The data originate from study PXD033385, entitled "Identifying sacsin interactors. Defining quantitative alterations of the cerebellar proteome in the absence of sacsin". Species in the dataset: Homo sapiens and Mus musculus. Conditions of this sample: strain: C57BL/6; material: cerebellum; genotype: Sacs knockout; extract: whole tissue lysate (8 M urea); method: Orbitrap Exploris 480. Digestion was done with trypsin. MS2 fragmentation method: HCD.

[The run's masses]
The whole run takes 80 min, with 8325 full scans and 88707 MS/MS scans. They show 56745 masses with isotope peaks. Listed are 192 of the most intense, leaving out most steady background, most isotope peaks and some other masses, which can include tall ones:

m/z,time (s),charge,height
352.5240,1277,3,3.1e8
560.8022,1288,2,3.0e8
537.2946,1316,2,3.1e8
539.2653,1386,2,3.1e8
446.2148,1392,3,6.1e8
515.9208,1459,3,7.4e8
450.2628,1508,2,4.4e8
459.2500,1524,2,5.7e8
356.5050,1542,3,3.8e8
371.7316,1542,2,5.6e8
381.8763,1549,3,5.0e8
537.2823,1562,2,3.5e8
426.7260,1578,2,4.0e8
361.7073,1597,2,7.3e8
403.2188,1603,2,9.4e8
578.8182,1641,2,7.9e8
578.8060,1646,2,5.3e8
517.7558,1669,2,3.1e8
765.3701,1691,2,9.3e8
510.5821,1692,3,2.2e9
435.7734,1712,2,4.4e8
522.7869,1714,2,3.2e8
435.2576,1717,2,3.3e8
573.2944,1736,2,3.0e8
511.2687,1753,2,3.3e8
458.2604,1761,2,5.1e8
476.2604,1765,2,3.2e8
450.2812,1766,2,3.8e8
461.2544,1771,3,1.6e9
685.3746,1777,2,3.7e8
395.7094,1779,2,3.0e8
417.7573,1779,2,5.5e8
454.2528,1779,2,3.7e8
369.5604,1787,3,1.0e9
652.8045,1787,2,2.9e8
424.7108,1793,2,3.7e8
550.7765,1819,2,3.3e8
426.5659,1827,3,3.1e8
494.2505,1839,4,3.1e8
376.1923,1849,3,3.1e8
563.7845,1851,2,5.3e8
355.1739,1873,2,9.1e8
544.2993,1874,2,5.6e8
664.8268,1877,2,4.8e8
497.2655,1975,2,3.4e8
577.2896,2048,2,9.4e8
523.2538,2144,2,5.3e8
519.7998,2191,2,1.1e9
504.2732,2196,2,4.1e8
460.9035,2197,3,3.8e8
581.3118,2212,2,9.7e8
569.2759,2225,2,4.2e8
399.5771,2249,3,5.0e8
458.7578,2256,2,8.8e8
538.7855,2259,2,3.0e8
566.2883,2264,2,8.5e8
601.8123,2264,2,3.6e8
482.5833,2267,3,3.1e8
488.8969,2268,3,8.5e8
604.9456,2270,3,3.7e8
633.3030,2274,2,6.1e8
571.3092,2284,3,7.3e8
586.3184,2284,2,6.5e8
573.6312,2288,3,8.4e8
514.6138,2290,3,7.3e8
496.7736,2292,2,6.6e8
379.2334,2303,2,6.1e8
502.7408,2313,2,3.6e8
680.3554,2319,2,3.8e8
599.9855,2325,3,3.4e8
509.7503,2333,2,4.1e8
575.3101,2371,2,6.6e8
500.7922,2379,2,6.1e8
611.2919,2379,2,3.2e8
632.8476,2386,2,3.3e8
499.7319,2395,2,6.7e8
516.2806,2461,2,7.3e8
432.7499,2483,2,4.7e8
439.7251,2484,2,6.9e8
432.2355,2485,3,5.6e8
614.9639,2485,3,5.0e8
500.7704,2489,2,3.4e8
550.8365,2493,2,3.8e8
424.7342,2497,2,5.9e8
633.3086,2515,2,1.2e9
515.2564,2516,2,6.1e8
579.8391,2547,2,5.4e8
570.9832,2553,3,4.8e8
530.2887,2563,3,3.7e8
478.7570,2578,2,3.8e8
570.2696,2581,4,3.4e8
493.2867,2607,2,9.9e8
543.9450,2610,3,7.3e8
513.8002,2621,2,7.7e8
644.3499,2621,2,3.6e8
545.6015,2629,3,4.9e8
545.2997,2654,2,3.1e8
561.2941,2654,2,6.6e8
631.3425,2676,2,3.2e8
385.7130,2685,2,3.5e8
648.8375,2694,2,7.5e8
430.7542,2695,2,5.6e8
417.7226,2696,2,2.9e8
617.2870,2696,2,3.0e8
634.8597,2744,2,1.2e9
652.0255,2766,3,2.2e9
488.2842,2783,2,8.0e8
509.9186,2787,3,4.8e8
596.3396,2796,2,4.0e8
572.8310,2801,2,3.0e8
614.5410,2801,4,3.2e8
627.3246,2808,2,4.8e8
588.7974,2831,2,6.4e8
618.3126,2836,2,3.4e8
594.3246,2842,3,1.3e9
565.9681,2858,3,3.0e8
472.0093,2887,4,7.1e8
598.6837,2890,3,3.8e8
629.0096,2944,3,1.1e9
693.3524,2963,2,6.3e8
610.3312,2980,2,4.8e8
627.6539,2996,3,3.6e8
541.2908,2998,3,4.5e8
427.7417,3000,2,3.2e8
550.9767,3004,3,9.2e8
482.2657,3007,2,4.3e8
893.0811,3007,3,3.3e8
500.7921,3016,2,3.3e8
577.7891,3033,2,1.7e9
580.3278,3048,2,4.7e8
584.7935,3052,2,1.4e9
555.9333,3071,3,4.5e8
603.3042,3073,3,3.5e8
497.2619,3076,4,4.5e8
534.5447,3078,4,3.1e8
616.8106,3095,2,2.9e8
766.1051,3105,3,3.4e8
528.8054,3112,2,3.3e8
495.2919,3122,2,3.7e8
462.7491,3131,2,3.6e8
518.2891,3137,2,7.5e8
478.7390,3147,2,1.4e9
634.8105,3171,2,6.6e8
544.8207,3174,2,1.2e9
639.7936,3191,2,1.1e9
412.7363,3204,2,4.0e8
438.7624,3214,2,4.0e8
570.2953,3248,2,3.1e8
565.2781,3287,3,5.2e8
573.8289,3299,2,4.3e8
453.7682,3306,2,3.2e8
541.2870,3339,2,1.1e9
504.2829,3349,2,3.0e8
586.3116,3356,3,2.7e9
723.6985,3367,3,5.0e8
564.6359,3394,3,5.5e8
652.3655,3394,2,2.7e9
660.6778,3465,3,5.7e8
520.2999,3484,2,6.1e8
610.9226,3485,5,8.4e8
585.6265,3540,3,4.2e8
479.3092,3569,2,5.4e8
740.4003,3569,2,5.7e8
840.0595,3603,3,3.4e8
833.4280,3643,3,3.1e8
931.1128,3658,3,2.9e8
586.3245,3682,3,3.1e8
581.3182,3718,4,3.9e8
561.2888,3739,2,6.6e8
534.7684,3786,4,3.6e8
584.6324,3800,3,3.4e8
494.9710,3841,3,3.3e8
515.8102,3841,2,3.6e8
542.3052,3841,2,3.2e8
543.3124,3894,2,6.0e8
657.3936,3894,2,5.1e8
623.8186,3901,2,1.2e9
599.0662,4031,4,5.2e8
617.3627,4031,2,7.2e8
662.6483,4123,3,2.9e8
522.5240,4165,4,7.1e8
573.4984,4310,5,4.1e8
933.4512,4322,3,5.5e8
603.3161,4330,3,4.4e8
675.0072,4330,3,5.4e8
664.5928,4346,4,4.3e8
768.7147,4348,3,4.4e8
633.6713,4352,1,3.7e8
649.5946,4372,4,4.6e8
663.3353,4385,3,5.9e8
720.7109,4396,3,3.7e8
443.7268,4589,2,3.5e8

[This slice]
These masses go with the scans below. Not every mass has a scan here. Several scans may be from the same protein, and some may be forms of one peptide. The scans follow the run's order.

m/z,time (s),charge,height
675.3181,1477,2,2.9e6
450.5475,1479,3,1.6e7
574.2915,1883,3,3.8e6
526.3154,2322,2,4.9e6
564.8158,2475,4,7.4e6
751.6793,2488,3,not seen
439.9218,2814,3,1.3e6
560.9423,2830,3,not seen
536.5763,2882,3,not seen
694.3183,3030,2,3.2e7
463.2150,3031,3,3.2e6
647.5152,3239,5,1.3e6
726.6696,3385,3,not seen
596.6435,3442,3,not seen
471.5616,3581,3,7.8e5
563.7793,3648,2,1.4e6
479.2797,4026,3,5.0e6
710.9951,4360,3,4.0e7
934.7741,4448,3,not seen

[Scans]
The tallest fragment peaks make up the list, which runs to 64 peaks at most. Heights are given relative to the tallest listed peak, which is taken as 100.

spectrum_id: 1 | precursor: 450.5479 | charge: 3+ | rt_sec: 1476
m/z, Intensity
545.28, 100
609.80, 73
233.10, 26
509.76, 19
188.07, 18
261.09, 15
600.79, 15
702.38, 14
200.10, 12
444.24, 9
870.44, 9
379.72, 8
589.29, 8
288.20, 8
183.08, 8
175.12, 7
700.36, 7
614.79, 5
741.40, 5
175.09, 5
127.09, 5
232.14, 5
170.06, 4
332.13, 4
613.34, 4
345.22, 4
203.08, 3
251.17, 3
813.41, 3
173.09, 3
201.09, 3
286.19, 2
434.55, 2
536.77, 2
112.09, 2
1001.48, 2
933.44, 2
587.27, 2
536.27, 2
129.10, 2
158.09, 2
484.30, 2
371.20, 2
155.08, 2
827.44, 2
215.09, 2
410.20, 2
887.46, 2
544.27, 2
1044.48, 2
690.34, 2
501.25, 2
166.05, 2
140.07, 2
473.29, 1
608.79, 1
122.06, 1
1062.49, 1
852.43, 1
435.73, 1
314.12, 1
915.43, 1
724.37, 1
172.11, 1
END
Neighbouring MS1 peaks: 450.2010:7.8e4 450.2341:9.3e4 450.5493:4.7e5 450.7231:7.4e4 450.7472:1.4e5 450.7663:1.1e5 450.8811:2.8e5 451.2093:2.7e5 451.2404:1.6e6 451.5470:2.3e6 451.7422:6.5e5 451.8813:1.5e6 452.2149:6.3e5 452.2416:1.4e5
Fragment annotation: Imm-R-NH3 = 112.09 | y1-NH3 = 158.09 | EA-CO internal = 173.09 | AM-CO internal = 175.09 | y1 = 175.12 | EA-H2O internal = 183.08 | EA internal = 201.09 | AM internal = 203.08 | y2 = 232.14 | a2 = 233.10 | y4(2+) = 251.17 | b2 = 261.09 | b3-H2O = 314.12 | b3 = 332.13 | y3 = 345.22 | y6-NH3(2+) = 371.20 | y6(2+) = 379.72 | y7-NH3(2+) = 435.73 | y7(2+) = 444.24 | y4-NH3 = 484.30 | y8-NH3(2+) = 501.25 | y8(2+) = 509.76 | y9-H2O(2+) = 536.27 | y9-NH3(2+) = 536.77 | y9(2+) = 545.28 | y10-H2O(2+) = 600.79 | y10(2+) = 609.80 | y5-NH3 = 613.34 | y6-NH3 = 741.40 | y7-NH3 = 870.44 | y8-NH3 = 1001.48
Putative peptide: MEAMEQERIGR 99%
Source protein: Rabphilin-3A (Rph3a, P47708)

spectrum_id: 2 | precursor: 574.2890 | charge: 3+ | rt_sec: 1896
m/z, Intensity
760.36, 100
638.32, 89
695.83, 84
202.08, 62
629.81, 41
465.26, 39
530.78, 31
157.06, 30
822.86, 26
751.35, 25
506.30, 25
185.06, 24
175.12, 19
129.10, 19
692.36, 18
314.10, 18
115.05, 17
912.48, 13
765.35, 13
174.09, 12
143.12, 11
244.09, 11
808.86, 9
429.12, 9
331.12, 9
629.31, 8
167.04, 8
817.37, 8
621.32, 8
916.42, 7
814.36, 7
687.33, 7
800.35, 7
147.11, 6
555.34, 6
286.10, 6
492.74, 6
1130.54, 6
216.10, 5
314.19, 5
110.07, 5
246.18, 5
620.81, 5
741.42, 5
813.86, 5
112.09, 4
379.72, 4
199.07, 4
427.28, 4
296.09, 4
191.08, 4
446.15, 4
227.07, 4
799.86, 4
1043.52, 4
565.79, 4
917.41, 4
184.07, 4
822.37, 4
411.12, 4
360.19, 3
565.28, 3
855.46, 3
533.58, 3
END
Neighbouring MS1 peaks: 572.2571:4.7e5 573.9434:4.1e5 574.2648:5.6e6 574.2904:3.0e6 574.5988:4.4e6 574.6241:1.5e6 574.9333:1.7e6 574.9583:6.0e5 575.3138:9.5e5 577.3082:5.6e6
Fragment annotation: y1-H2O = 129.10 | a2 = 143.12 | y1 = 147.11 | y2 = 246.18 | y4 = 506.30 | y5 = 621.32 | y6 = 692.36 | b9 = 916.42
Putative peptide: GLKPM(ox)DSNGLADPYVK 90%
Source protein: Rabphilin-3A (Rph3a, P47708)

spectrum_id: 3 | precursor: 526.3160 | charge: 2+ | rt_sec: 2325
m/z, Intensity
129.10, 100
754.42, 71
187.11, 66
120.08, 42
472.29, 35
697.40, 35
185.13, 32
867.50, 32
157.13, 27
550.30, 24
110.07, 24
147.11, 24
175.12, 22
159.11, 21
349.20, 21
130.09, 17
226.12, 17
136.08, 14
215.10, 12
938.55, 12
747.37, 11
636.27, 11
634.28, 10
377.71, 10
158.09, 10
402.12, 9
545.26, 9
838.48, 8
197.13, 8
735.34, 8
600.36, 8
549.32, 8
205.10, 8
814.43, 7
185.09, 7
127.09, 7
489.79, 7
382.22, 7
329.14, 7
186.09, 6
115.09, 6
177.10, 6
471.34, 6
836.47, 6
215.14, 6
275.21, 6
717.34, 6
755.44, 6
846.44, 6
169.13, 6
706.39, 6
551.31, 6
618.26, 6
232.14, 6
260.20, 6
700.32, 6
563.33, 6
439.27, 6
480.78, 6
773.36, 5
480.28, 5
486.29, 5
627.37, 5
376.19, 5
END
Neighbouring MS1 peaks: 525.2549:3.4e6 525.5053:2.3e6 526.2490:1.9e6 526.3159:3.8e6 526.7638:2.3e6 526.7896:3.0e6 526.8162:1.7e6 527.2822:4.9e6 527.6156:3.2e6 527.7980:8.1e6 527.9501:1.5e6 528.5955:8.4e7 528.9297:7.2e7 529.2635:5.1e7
Fragment annotation: a2 = 157.13 | y1-NH3 = 158.09 | y1 = 175.12 | b2 = 185.13 | y6(2+) = 349.20 | y7(2+) = 377.71 | y4 = 472.29 | y6 = 697.40 | y7 = 754.42 | y8 = 867.50 | y9 = 938.55
Putative peptide: LALGPQPSLR 99%
Source protein: SH3 and multiple ankyrin repeat domains protein 1 (Shank1, D3YZU1)

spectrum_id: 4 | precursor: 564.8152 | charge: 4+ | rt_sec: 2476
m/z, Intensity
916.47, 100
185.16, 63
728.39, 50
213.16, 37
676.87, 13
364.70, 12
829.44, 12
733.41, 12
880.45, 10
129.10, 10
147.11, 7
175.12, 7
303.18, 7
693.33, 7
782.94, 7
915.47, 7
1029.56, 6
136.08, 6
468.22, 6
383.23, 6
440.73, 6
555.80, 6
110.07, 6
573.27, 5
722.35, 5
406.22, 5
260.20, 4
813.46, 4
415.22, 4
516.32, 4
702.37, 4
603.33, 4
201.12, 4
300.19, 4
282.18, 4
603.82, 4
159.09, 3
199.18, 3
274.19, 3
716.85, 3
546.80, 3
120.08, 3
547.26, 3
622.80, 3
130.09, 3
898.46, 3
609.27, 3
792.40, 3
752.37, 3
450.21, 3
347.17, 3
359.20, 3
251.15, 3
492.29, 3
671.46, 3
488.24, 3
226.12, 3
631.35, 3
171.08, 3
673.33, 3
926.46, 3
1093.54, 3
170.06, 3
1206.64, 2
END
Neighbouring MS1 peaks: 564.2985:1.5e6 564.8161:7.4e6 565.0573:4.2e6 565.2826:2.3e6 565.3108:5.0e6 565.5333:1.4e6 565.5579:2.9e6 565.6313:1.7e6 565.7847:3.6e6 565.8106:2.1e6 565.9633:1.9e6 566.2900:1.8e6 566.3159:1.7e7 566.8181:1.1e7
Fragment annotation: Imm-Y = 136.08 | y1 = 175.12 | a2 = 185.16 | b2 = 213.16 | y7(2+) = 364.70 | y6 = 631.35 | y7 = 728.39 | b8 = 829.44
Putative peptide: VLGPLADYLVVNVSSPNTAGLR as its M+1 isotope 60%
Source protein: Dihydroorotate dehydrogenase (quinone), mitochondrial (DHODH, Q02127, Homo sapiens), if the peptide is right

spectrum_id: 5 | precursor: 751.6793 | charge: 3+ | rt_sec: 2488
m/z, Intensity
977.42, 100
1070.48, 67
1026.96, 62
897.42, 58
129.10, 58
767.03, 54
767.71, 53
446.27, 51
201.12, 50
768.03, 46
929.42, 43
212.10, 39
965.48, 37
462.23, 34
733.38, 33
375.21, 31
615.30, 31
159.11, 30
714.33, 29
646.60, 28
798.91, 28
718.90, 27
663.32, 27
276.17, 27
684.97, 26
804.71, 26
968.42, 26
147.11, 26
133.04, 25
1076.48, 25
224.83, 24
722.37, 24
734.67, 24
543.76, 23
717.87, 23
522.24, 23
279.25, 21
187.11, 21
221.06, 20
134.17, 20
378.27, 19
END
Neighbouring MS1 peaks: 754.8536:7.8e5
Fragment annotation: Imm-C(cam) = 133.04 | SV-CO internal = 159.11 | SV internal = 187.11 | b2 = 201.12 | y2 = 276.17 | y4 = 462.23 | y17(3+) = 684.97 | y12(2+) = 717.87 | y6 = 722.37 | y15(2+) = 897.42 | b8-H2O = 929.42 | y8 = 965.48 | y16-H2O(2+) = 968.42 | y16(2+) = 977.42 | y17(2+) = 1026.96 | y18(2+) = 1070.48 | b9-H2O = 1076.48
Putative peptide: ISVC(cam)DEDKFGHNEFIGETR 99%
Source protein: Rabphilin-3A (Rph3a, P47708)

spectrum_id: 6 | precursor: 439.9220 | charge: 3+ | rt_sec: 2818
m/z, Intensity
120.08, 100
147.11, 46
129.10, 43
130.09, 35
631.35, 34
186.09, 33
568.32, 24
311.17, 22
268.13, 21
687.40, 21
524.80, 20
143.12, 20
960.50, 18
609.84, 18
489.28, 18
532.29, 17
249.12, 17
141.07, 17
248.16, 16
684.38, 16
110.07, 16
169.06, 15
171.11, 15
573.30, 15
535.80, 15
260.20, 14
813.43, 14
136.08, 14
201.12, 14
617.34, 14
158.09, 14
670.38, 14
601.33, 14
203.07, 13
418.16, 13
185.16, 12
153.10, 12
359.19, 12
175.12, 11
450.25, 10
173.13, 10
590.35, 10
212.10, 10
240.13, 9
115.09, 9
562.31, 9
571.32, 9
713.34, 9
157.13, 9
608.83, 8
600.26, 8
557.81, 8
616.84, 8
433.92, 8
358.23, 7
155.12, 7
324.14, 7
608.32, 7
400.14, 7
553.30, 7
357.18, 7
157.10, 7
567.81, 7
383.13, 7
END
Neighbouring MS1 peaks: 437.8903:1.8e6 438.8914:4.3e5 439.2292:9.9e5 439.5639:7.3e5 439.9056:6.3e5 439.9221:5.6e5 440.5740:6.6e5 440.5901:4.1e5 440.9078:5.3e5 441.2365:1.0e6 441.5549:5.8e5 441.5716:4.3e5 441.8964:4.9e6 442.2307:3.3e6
Fragment annotation: Imm-F = 120.08 | y1-H2O = 129.10 | y1-NH3 = 130.09 | y1 = 147.11 | a2 = 185.16 | y2 = 248.16 | parent-H2O(3+) = 433.92 | LRFD internal = 532.29 | b9(2+) = 535.80 | y9(2+) = 553.30 | y5 = 590.35 | y10-NH3(2+) = 601.33 | y10(2+) = 609.84 | b5 = 631.35 | y6-NH3 = 670.38 | y6 = 687.40
Putative peptide: VLRFDPTQLTK 99%
Source protein: SANT and BTB domain regulator of class switch recombination (Sanbr, Q68FF0)

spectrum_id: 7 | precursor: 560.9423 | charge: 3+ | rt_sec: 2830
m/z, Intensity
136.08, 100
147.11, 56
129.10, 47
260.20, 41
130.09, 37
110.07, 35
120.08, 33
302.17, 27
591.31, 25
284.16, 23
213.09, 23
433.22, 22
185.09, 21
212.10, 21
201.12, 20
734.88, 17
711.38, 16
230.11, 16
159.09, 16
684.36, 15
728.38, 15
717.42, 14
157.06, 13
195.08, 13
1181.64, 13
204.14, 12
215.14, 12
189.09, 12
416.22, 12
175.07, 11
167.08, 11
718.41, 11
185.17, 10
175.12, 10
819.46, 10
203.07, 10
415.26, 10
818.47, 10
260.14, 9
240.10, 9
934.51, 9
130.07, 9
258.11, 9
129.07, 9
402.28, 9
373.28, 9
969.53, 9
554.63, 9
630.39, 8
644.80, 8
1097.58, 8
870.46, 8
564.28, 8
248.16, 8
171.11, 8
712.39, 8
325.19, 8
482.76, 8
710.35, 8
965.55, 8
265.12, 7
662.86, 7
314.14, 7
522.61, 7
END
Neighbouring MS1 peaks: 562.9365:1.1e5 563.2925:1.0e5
Fragment annotation: y1-H2O = 129.10 | y1-NH3 = 130.09 | Imm-Y = 136.08 | y1 = 147.11 | Imm-W = 159.09 | a2 = 185.09 | b2-H2O = 195.08 | b2 = 213.09 | y2 = 260.20 | b3 = 314.14 | y3 = 373.28 | y10(2+) = 591.31 | y11(2+) = 684.36 | y12(2+) = 734.88 | y8 = 965.55 | y10 = 1181.64
Putative peptide: DPTWSETGDRYLLK 90%
Source protein: PAN2-PAN3 deadenylation complex subunit Pan3 (Pan3, Q640Q5)
Likely interfering peptide: QEPNLQVDHMNLLK, charge 3, m/z 560.29; its peaks: b2 = 258.11 | b6 = 710.35 | y7 = 870.46 | y8 = 969.53 | y9 = 1097.58

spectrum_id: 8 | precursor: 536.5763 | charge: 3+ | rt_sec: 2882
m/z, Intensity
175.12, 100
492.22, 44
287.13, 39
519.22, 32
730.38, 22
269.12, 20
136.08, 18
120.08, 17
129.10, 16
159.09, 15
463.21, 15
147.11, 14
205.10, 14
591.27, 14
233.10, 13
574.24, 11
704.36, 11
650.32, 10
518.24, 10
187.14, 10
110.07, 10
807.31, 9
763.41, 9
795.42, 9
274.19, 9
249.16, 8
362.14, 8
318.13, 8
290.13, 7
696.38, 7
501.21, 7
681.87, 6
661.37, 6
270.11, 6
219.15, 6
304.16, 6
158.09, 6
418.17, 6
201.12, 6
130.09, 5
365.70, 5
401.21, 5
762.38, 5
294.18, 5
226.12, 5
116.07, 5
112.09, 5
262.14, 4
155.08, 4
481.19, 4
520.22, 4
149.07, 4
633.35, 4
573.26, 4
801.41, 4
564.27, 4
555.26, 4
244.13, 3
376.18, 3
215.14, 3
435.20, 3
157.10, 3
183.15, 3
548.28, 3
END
Fragment annotation: y1-H2O = 129.10 | y1-NH3 = 130.09 | Imm-Y = 136.08 | y1 = 147.11 | Imm-W = 159.09 | y2-H2O = 244.13 | y2 = 262.14 | PGD internal = 270.11 | y5-H2O(2+) = 287.13 | a2 = 290.13 | b2 = 318.13 | y3 = 376.18 | y7(2+) = 401.21 | y4 = 463.21 | b3 = 481.19 | y11-H2O(2+) = 555.26 | y11(2+) = 564.27 | y5-H2O = 573.26 | y5-NH3 = 574.24 | y5 = 591.27 | y6 = 704.36 | y7 = 801.41 | b7 = 807.31
Putative peptide: WMYPGDGPLQSNDK 99%
Source protein: Rabphilin-3A (Rph3a, P47708)

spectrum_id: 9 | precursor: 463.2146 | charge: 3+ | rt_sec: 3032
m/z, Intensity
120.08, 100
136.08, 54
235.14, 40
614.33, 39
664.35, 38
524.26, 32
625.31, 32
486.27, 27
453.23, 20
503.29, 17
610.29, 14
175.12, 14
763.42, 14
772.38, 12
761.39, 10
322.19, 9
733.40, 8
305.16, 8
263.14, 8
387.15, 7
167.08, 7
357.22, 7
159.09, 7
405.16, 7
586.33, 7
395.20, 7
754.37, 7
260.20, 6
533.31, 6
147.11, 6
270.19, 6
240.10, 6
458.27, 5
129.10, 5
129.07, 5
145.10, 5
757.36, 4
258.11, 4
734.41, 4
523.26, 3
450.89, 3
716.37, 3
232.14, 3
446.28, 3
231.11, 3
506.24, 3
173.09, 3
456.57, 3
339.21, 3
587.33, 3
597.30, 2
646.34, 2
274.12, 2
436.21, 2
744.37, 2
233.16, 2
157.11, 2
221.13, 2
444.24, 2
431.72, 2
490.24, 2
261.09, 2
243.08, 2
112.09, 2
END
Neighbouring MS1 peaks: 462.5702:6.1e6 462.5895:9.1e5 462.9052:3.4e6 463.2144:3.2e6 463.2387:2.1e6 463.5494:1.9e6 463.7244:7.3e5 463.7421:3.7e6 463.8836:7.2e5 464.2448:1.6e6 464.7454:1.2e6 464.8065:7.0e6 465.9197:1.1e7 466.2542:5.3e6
Fragment annotation: Imm-R-NH3 = 112.09 | Imm-F = 120.08 | Imm-Y = 136.08 | y1-H2O = 157.11 | y1 = 175.12 | y2 = 232.14 | b2-H2O = 243.08 | b2 = 261.09 | y3 = 395.20 | y4-NH3 = 506.24 | y4 = 523.26 | y5 = 610.29 | y6 = 757.36
Putative peptide: EMEQLFSQYGR 99%
Source protein: ELAV-like protein 3 (Elavl3, Q60900)
Likely interfering peptide: RISEQFTAMFR, charge 3, m/z 462.57; its peaks: b2 = 270.19 | y2 = 322.19 | b3 = 357.22 | y3 = 453.23 | b4 = 486.27 | y4 = 524.26 | b5 = 614.33 | y5 = 625.31 | b6 = 761.39 | y6 = 772.38

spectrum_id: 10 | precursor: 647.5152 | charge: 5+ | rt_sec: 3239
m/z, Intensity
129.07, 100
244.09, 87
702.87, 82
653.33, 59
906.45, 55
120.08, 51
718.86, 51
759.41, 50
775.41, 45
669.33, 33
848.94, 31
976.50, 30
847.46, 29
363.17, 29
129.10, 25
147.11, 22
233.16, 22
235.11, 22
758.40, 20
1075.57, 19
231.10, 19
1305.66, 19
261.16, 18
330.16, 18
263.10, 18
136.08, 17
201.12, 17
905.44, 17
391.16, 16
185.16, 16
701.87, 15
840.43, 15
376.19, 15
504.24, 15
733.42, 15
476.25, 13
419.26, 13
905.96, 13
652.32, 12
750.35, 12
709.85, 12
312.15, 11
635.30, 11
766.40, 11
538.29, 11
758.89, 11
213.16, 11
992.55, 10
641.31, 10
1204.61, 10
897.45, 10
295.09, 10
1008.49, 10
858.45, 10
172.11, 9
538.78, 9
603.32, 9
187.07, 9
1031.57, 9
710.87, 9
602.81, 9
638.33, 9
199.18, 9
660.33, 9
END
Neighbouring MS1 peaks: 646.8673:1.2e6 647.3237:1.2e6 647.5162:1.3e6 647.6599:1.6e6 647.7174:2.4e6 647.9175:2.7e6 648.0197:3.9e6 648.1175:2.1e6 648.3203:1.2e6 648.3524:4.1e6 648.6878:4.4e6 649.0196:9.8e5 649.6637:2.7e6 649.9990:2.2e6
Fragment annotation: Imm-F = 120.08 | a2 = 233.16 | b2 = 261.16 | y11(2+) = 538.29 | y12(2+) = 602.81 | y20(3+) = 641.31 | y13(2+) = 653.33 | b15(2+) = 848.94 | y18(2+) = 897.45 | y11 = 1075.57 | y12 = 1204.61 | y13 = 1305.66
Putative peptide: FLEN(deam)C(cam)QARPPPAGTRGSSTEDGPGVPPPSPR as its M+1 isotope 20%; or FLENC(cam)Q(deam)ARPPPAGTRGSSTEDGPGVPPPSPR as its M+1 isotope 10%; or FLENC(cam)QARPPPAGTRGSSTEDGPGVPPPSPR as its M+2 isotope 5%
Source protein: SH3 and multiple ankyrin repeat domains protein 1 (Shank1, D3YZU1), if the peptide is right

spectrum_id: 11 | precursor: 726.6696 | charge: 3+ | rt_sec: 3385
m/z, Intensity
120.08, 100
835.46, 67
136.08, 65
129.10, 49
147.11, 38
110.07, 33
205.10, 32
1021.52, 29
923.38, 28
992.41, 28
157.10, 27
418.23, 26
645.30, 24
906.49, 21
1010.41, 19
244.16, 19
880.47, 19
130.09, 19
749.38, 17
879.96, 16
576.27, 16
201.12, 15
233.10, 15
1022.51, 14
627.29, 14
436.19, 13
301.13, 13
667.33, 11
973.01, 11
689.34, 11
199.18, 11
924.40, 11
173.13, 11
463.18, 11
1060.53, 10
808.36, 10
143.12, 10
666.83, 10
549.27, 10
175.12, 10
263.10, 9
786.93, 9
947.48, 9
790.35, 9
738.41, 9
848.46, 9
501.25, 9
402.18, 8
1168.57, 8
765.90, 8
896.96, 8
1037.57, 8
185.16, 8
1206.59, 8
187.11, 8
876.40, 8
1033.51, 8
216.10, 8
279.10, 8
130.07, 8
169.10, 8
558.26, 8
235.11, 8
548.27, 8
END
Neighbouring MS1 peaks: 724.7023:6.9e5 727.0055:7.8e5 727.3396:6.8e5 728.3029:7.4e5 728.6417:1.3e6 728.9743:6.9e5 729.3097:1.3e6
Fragment annotation: Imm-H = 110.07 | Imm-F = 120.08 | y1-H2O = 129.10 | y1-NH3 = 130.09 | Imm-Y = 136.08 | y1 = 147.11 | VG internal = 157.10 | AP internal = 169.10 | TV-CO internal = 173.13 | TV internal = 201.12 | SF internal = 235.11 | FD internal = 263.10 | YD internal = 279.10 | b2 = 301.13 | b3 = 402.18 | y7(2+) = 418.23 | PSDY internal = 463.18 | b4 = 501.25 | b5 = 558.26 | b6-H2O = 627.29 | b6 = 645.30 | y6 = 738.41 | b7-H2O = 790.35 | b7 = 808.36 | y7 = 835.46 | y8 = 906.49 | b8 = 923.38 | b9-H2O = 992.41 | b9 = 1010.41 | y9 = 1021.52 | y10 = 1168.57
Putative peptide: HYTVGSYDSFDAPSDYIIK 99%
Source protein: a variant or close relative of SH3 and multiple ankyrin repeat domains protein 1 (Shank1, D3YZU1)

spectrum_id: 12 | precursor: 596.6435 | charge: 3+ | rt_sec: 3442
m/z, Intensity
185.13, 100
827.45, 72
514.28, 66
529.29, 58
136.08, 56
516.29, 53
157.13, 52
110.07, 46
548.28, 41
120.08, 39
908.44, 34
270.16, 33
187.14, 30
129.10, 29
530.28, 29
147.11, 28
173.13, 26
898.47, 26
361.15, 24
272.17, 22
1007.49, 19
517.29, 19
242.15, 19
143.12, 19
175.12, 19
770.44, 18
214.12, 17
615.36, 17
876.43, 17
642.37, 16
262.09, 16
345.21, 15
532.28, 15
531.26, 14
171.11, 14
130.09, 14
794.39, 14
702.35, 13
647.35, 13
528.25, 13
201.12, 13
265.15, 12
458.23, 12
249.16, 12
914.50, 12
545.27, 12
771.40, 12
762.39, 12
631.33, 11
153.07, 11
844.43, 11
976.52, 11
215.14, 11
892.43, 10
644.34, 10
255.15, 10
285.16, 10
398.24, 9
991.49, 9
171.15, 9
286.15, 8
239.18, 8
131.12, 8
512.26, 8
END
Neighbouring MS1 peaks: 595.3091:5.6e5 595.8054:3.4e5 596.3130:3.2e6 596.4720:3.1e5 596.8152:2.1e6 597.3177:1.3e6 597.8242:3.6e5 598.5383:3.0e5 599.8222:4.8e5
Fragment annotation: Imm-F = 120.08 | y1 = 175.12 | b2 = 242.15 | y4(2+) = 265.15 | y4-NH3 = 512.26 | y4 = 529.29 | y5 = 642.37 | b7 = 702.35 | y8 = 827.45
Putative peptide: LQQFGGASTAGGALPWAR 90%
Source protein: SH3 and multiple ankyrin repeat domains protein 1 (Shank1, D3YZU1)

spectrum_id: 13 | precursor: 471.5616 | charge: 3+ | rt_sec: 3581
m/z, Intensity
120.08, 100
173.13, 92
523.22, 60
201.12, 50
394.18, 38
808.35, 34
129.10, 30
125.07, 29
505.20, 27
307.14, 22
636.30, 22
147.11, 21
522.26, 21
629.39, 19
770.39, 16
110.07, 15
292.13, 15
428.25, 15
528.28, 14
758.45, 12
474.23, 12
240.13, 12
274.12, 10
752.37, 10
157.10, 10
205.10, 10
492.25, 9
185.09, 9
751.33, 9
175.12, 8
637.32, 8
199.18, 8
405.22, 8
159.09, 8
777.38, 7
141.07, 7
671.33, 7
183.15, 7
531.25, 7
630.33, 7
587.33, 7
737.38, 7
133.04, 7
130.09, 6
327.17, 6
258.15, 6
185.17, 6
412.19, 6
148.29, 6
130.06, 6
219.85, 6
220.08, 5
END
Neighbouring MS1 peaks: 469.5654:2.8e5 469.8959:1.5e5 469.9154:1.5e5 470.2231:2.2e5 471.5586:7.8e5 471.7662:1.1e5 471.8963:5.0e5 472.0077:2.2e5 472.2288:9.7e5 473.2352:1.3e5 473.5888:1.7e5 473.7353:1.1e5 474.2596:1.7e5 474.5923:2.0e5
Fragment annotation: Imm-F = 120.08 | y1-H2O = 129.10 | y1-NH3 = 130.09 | Imm-C(cam) = 133.04 | y1 = 147.11 | a2 = 173.13 | b2 = 201.12 | FG internal = 205.10 | GSI-H2O internal = 240.13 | GSI internal = 258.15 | FGS-H2O internal = 274.12 | FGS internal = 292.13 | y2 = 307.14 | y3 = 394.18 | b4 = 405.22 | b5-H2O = 474.23 | b5 = 492.25 | y4-H2O = 505.20 | y4 = 523.22 | b6-H2O = 587.33 | y5 = 636.30 | y6 = 751.33 | b8 = 777.38 | y7 = 808.35
Putative peptide: SLFGSIGDIESC(cam)K 99%
Source protein: ELAV-like protein 3 (Elavl3, Q60900)

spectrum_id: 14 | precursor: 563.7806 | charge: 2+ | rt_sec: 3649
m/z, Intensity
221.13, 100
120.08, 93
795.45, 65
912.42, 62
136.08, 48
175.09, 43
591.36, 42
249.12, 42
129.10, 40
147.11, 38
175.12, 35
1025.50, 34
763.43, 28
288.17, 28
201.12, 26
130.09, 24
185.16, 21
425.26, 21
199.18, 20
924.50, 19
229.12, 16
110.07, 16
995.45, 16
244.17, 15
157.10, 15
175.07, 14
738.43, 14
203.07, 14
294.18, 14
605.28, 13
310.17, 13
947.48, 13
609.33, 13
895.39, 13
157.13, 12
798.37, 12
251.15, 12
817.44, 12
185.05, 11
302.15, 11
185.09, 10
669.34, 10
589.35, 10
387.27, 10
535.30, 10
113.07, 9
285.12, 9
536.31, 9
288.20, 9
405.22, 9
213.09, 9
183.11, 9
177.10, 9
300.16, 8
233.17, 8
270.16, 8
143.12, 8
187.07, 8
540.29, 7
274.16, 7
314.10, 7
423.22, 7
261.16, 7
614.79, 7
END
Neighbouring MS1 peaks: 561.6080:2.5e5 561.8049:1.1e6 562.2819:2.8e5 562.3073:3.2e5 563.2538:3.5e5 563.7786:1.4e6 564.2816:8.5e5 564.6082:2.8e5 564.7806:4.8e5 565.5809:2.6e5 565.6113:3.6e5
Fragment annotation: Imm-F = 120.08 | a2 = 175.07 | y1 = 175.12 | b2-H2O = 185.05 | b2 = 203.07 | y2 = 288.20 | b3-H2O = 314.10 | y3 = 387.27 | y5 = 591.36 | y6 = 738.43 | y7 = 795.45 | y8 = 924.50
Putative peptide: DSEGFGFVLR 99%
Source protein: SH3 and multiple ankyrin repeat domains protein 1 (Shank1, D3YZU1)

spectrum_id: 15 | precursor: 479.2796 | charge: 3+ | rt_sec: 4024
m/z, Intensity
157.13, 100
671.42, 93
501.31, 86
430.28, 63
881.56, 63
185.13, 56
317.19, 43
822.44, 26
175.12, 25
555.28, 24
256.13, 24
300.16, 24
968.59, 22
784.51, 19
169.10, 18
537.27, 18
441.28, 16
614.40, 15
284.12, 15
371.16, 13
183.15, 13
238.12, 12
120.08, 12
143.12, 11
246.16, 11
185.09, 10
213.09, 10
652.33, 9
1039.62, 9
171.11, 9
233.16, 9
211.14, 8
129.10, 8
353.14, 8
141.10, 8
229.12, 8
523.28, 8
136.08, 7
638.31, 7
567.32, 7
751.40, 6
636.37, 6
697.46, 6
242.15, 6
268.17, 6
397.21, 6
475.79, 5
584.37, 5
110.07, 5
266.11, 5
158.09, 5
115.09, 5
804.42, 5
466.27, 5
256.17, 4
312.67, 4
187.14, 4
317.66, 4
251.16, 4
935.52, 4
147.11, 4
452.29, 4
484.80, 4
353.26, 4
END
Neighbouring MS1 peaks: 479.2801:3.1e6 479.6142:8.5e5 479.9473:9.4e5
Fragment annotation: PA-CO internal = 141.10 | LG-CO internal = 143.12 | a2 = 157.13 | y1-NH3 = 158.09 | PA internal = 169.10 | LG internal = 171.11 | y1 = 175.12 | PL-CO internal = 183.15 | SP internal = 185.09 | b2 = 185.13 | PL internal = 211.14 | DP internal = 213.09 | LD internal = 229.12 | PAS-H2O internal = 238.12 | GLA internal = 242.15 | y2 = 246.16 | y5(2+) = 251.16 | PAS internal = 256.13 | ALA internal = 256.17 | PLG internal = 268.17 | DPA internal = 284.12 | b3 = 300.16 | y3 = 317.19 | DPAS internal = 371.16 | b4 = 397.21 | y4 = 430.28 | y9(2+) = 441.28 | PLGLA internal = 452.29 | PASPL internal = 466.27 | y10-H2O(2+) = 475.79 | y10(2+) = 484.80 | y5 = 501.31 | PASPLG internal = 523.28 | b6-H2O = 537.27 | b6 = 555.28 | y6 = 614.40 | b7 = 652.33 | y7 = 671.42 | y8 = 784.51 | b9-H2O = 804.42 | b9 = 822.44 | y9 = 881.56 | b10 = 935.52 | y10 = 968.59 | y11 = 1039.62
Putative peptide: ALDPASPLGLALAAR 99%
Source protein: SH3 and multiple ankyrin repeat domains protein 1 (Shank1, D3YZU1)

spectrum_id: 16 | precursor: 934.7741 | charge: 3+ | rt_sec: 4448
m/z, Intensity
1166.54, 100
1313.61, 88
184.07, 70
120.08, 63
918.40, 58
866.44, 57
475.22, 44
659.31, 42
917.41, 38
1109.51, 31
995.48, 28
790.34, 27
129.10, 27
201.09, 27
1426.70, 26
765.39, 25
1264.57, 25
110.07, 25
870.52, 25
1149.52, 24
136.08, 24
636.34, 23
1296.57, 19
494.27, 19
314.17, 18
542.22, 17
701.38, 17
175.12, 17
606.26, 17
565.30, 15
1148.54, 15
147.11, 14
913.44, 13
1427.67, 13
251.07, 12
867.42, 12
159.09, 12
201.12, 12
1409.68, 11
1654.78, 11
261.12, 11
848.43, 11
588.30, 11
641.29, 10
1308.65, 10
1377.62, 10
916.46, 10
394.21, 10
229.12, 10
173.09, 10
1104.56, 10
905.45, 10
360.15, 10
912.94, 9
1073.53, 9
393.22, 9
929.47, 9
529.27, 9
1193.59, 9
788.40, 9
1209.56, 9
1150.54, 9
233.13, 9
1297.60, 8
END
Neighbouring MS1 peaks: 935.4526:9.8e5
Fragment annotation: -
Putative peptide: unassigned

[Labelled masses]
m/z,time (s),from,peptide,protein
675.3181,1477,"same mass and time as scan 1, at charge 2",MEAMEQERIGR,Rph3a
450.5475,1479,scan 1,MEAMEQERIGR,Rph3a
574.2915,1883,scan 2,GLKPM(ox)DSNGLADPYVK,Rph3a
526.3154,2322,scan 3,LALGPQPSLR,Shank1
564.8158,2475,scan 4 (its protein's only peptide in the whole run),VLGPLADYLVVNVSSPNTAGLR as its M+1 isotope (uncertain),"DHODH, if the peptide is right (rests on one peptide)"
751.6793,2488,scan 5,ISVC(cam)DEDKFGHNEFIGETR,Rph3a
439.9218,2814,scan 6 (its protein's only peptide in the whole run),VLRFDPTQLTK,Sanbr (rests on one peptide)
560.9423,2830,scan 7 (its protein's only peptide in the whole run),DPTWSETGDRYLLK,Pan3 (rests on one peptide)
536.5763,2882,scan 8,WMYPGDGPLQSNDK,Rph3a
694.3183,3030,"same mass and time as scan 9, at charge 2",EMEQLFSQYGR,Elavl3
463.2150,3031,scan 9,EMEQLFSQYGR,Elavl3
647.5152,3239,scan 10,FLEN(deam)C(cam)QARPPPAGTRGSSTEDGPGVPPPSPR as its M+1 isotope (only a guess),"Shank1, if the peptide is right"
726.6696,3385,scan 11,HYTVGSYDSFDAPSDYIIK,a variant or close relative of Shank1
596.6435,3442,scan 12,LQQFGGASTAGGALPWAR,Shank1
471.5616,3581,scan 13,SLFGSIGDIESC(cam)K,Elavl3
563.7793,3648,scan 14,DSEGFGFVLR,Shank1
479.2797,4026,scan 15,ALDPASPLGLALAAR,Shank1
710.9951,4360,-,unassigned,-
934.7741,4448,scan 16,unassigned,-

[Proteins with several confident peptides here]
- Scans 1, 2, 5 and 8: 4 peptides of Rabphilin-3A (Rph3a, P47708). These scans cover residues 9-22, 64-74, 405-420 and 467-485 of its 681 residues.
- Scans 3, 11, 12, 14 and 15: 5 peptides of SH3 and multiple ankyrin repeat domains protein 1 (Shank1, D3YZU1) or of its close relatives. Scan 10 may belong here too.
- Scans 9 and 13: 2 peptides of ELAV-like protein 3 (Elavl3, Q60900). These scans cover residues 57-69 and 140-150 of its 367 residues.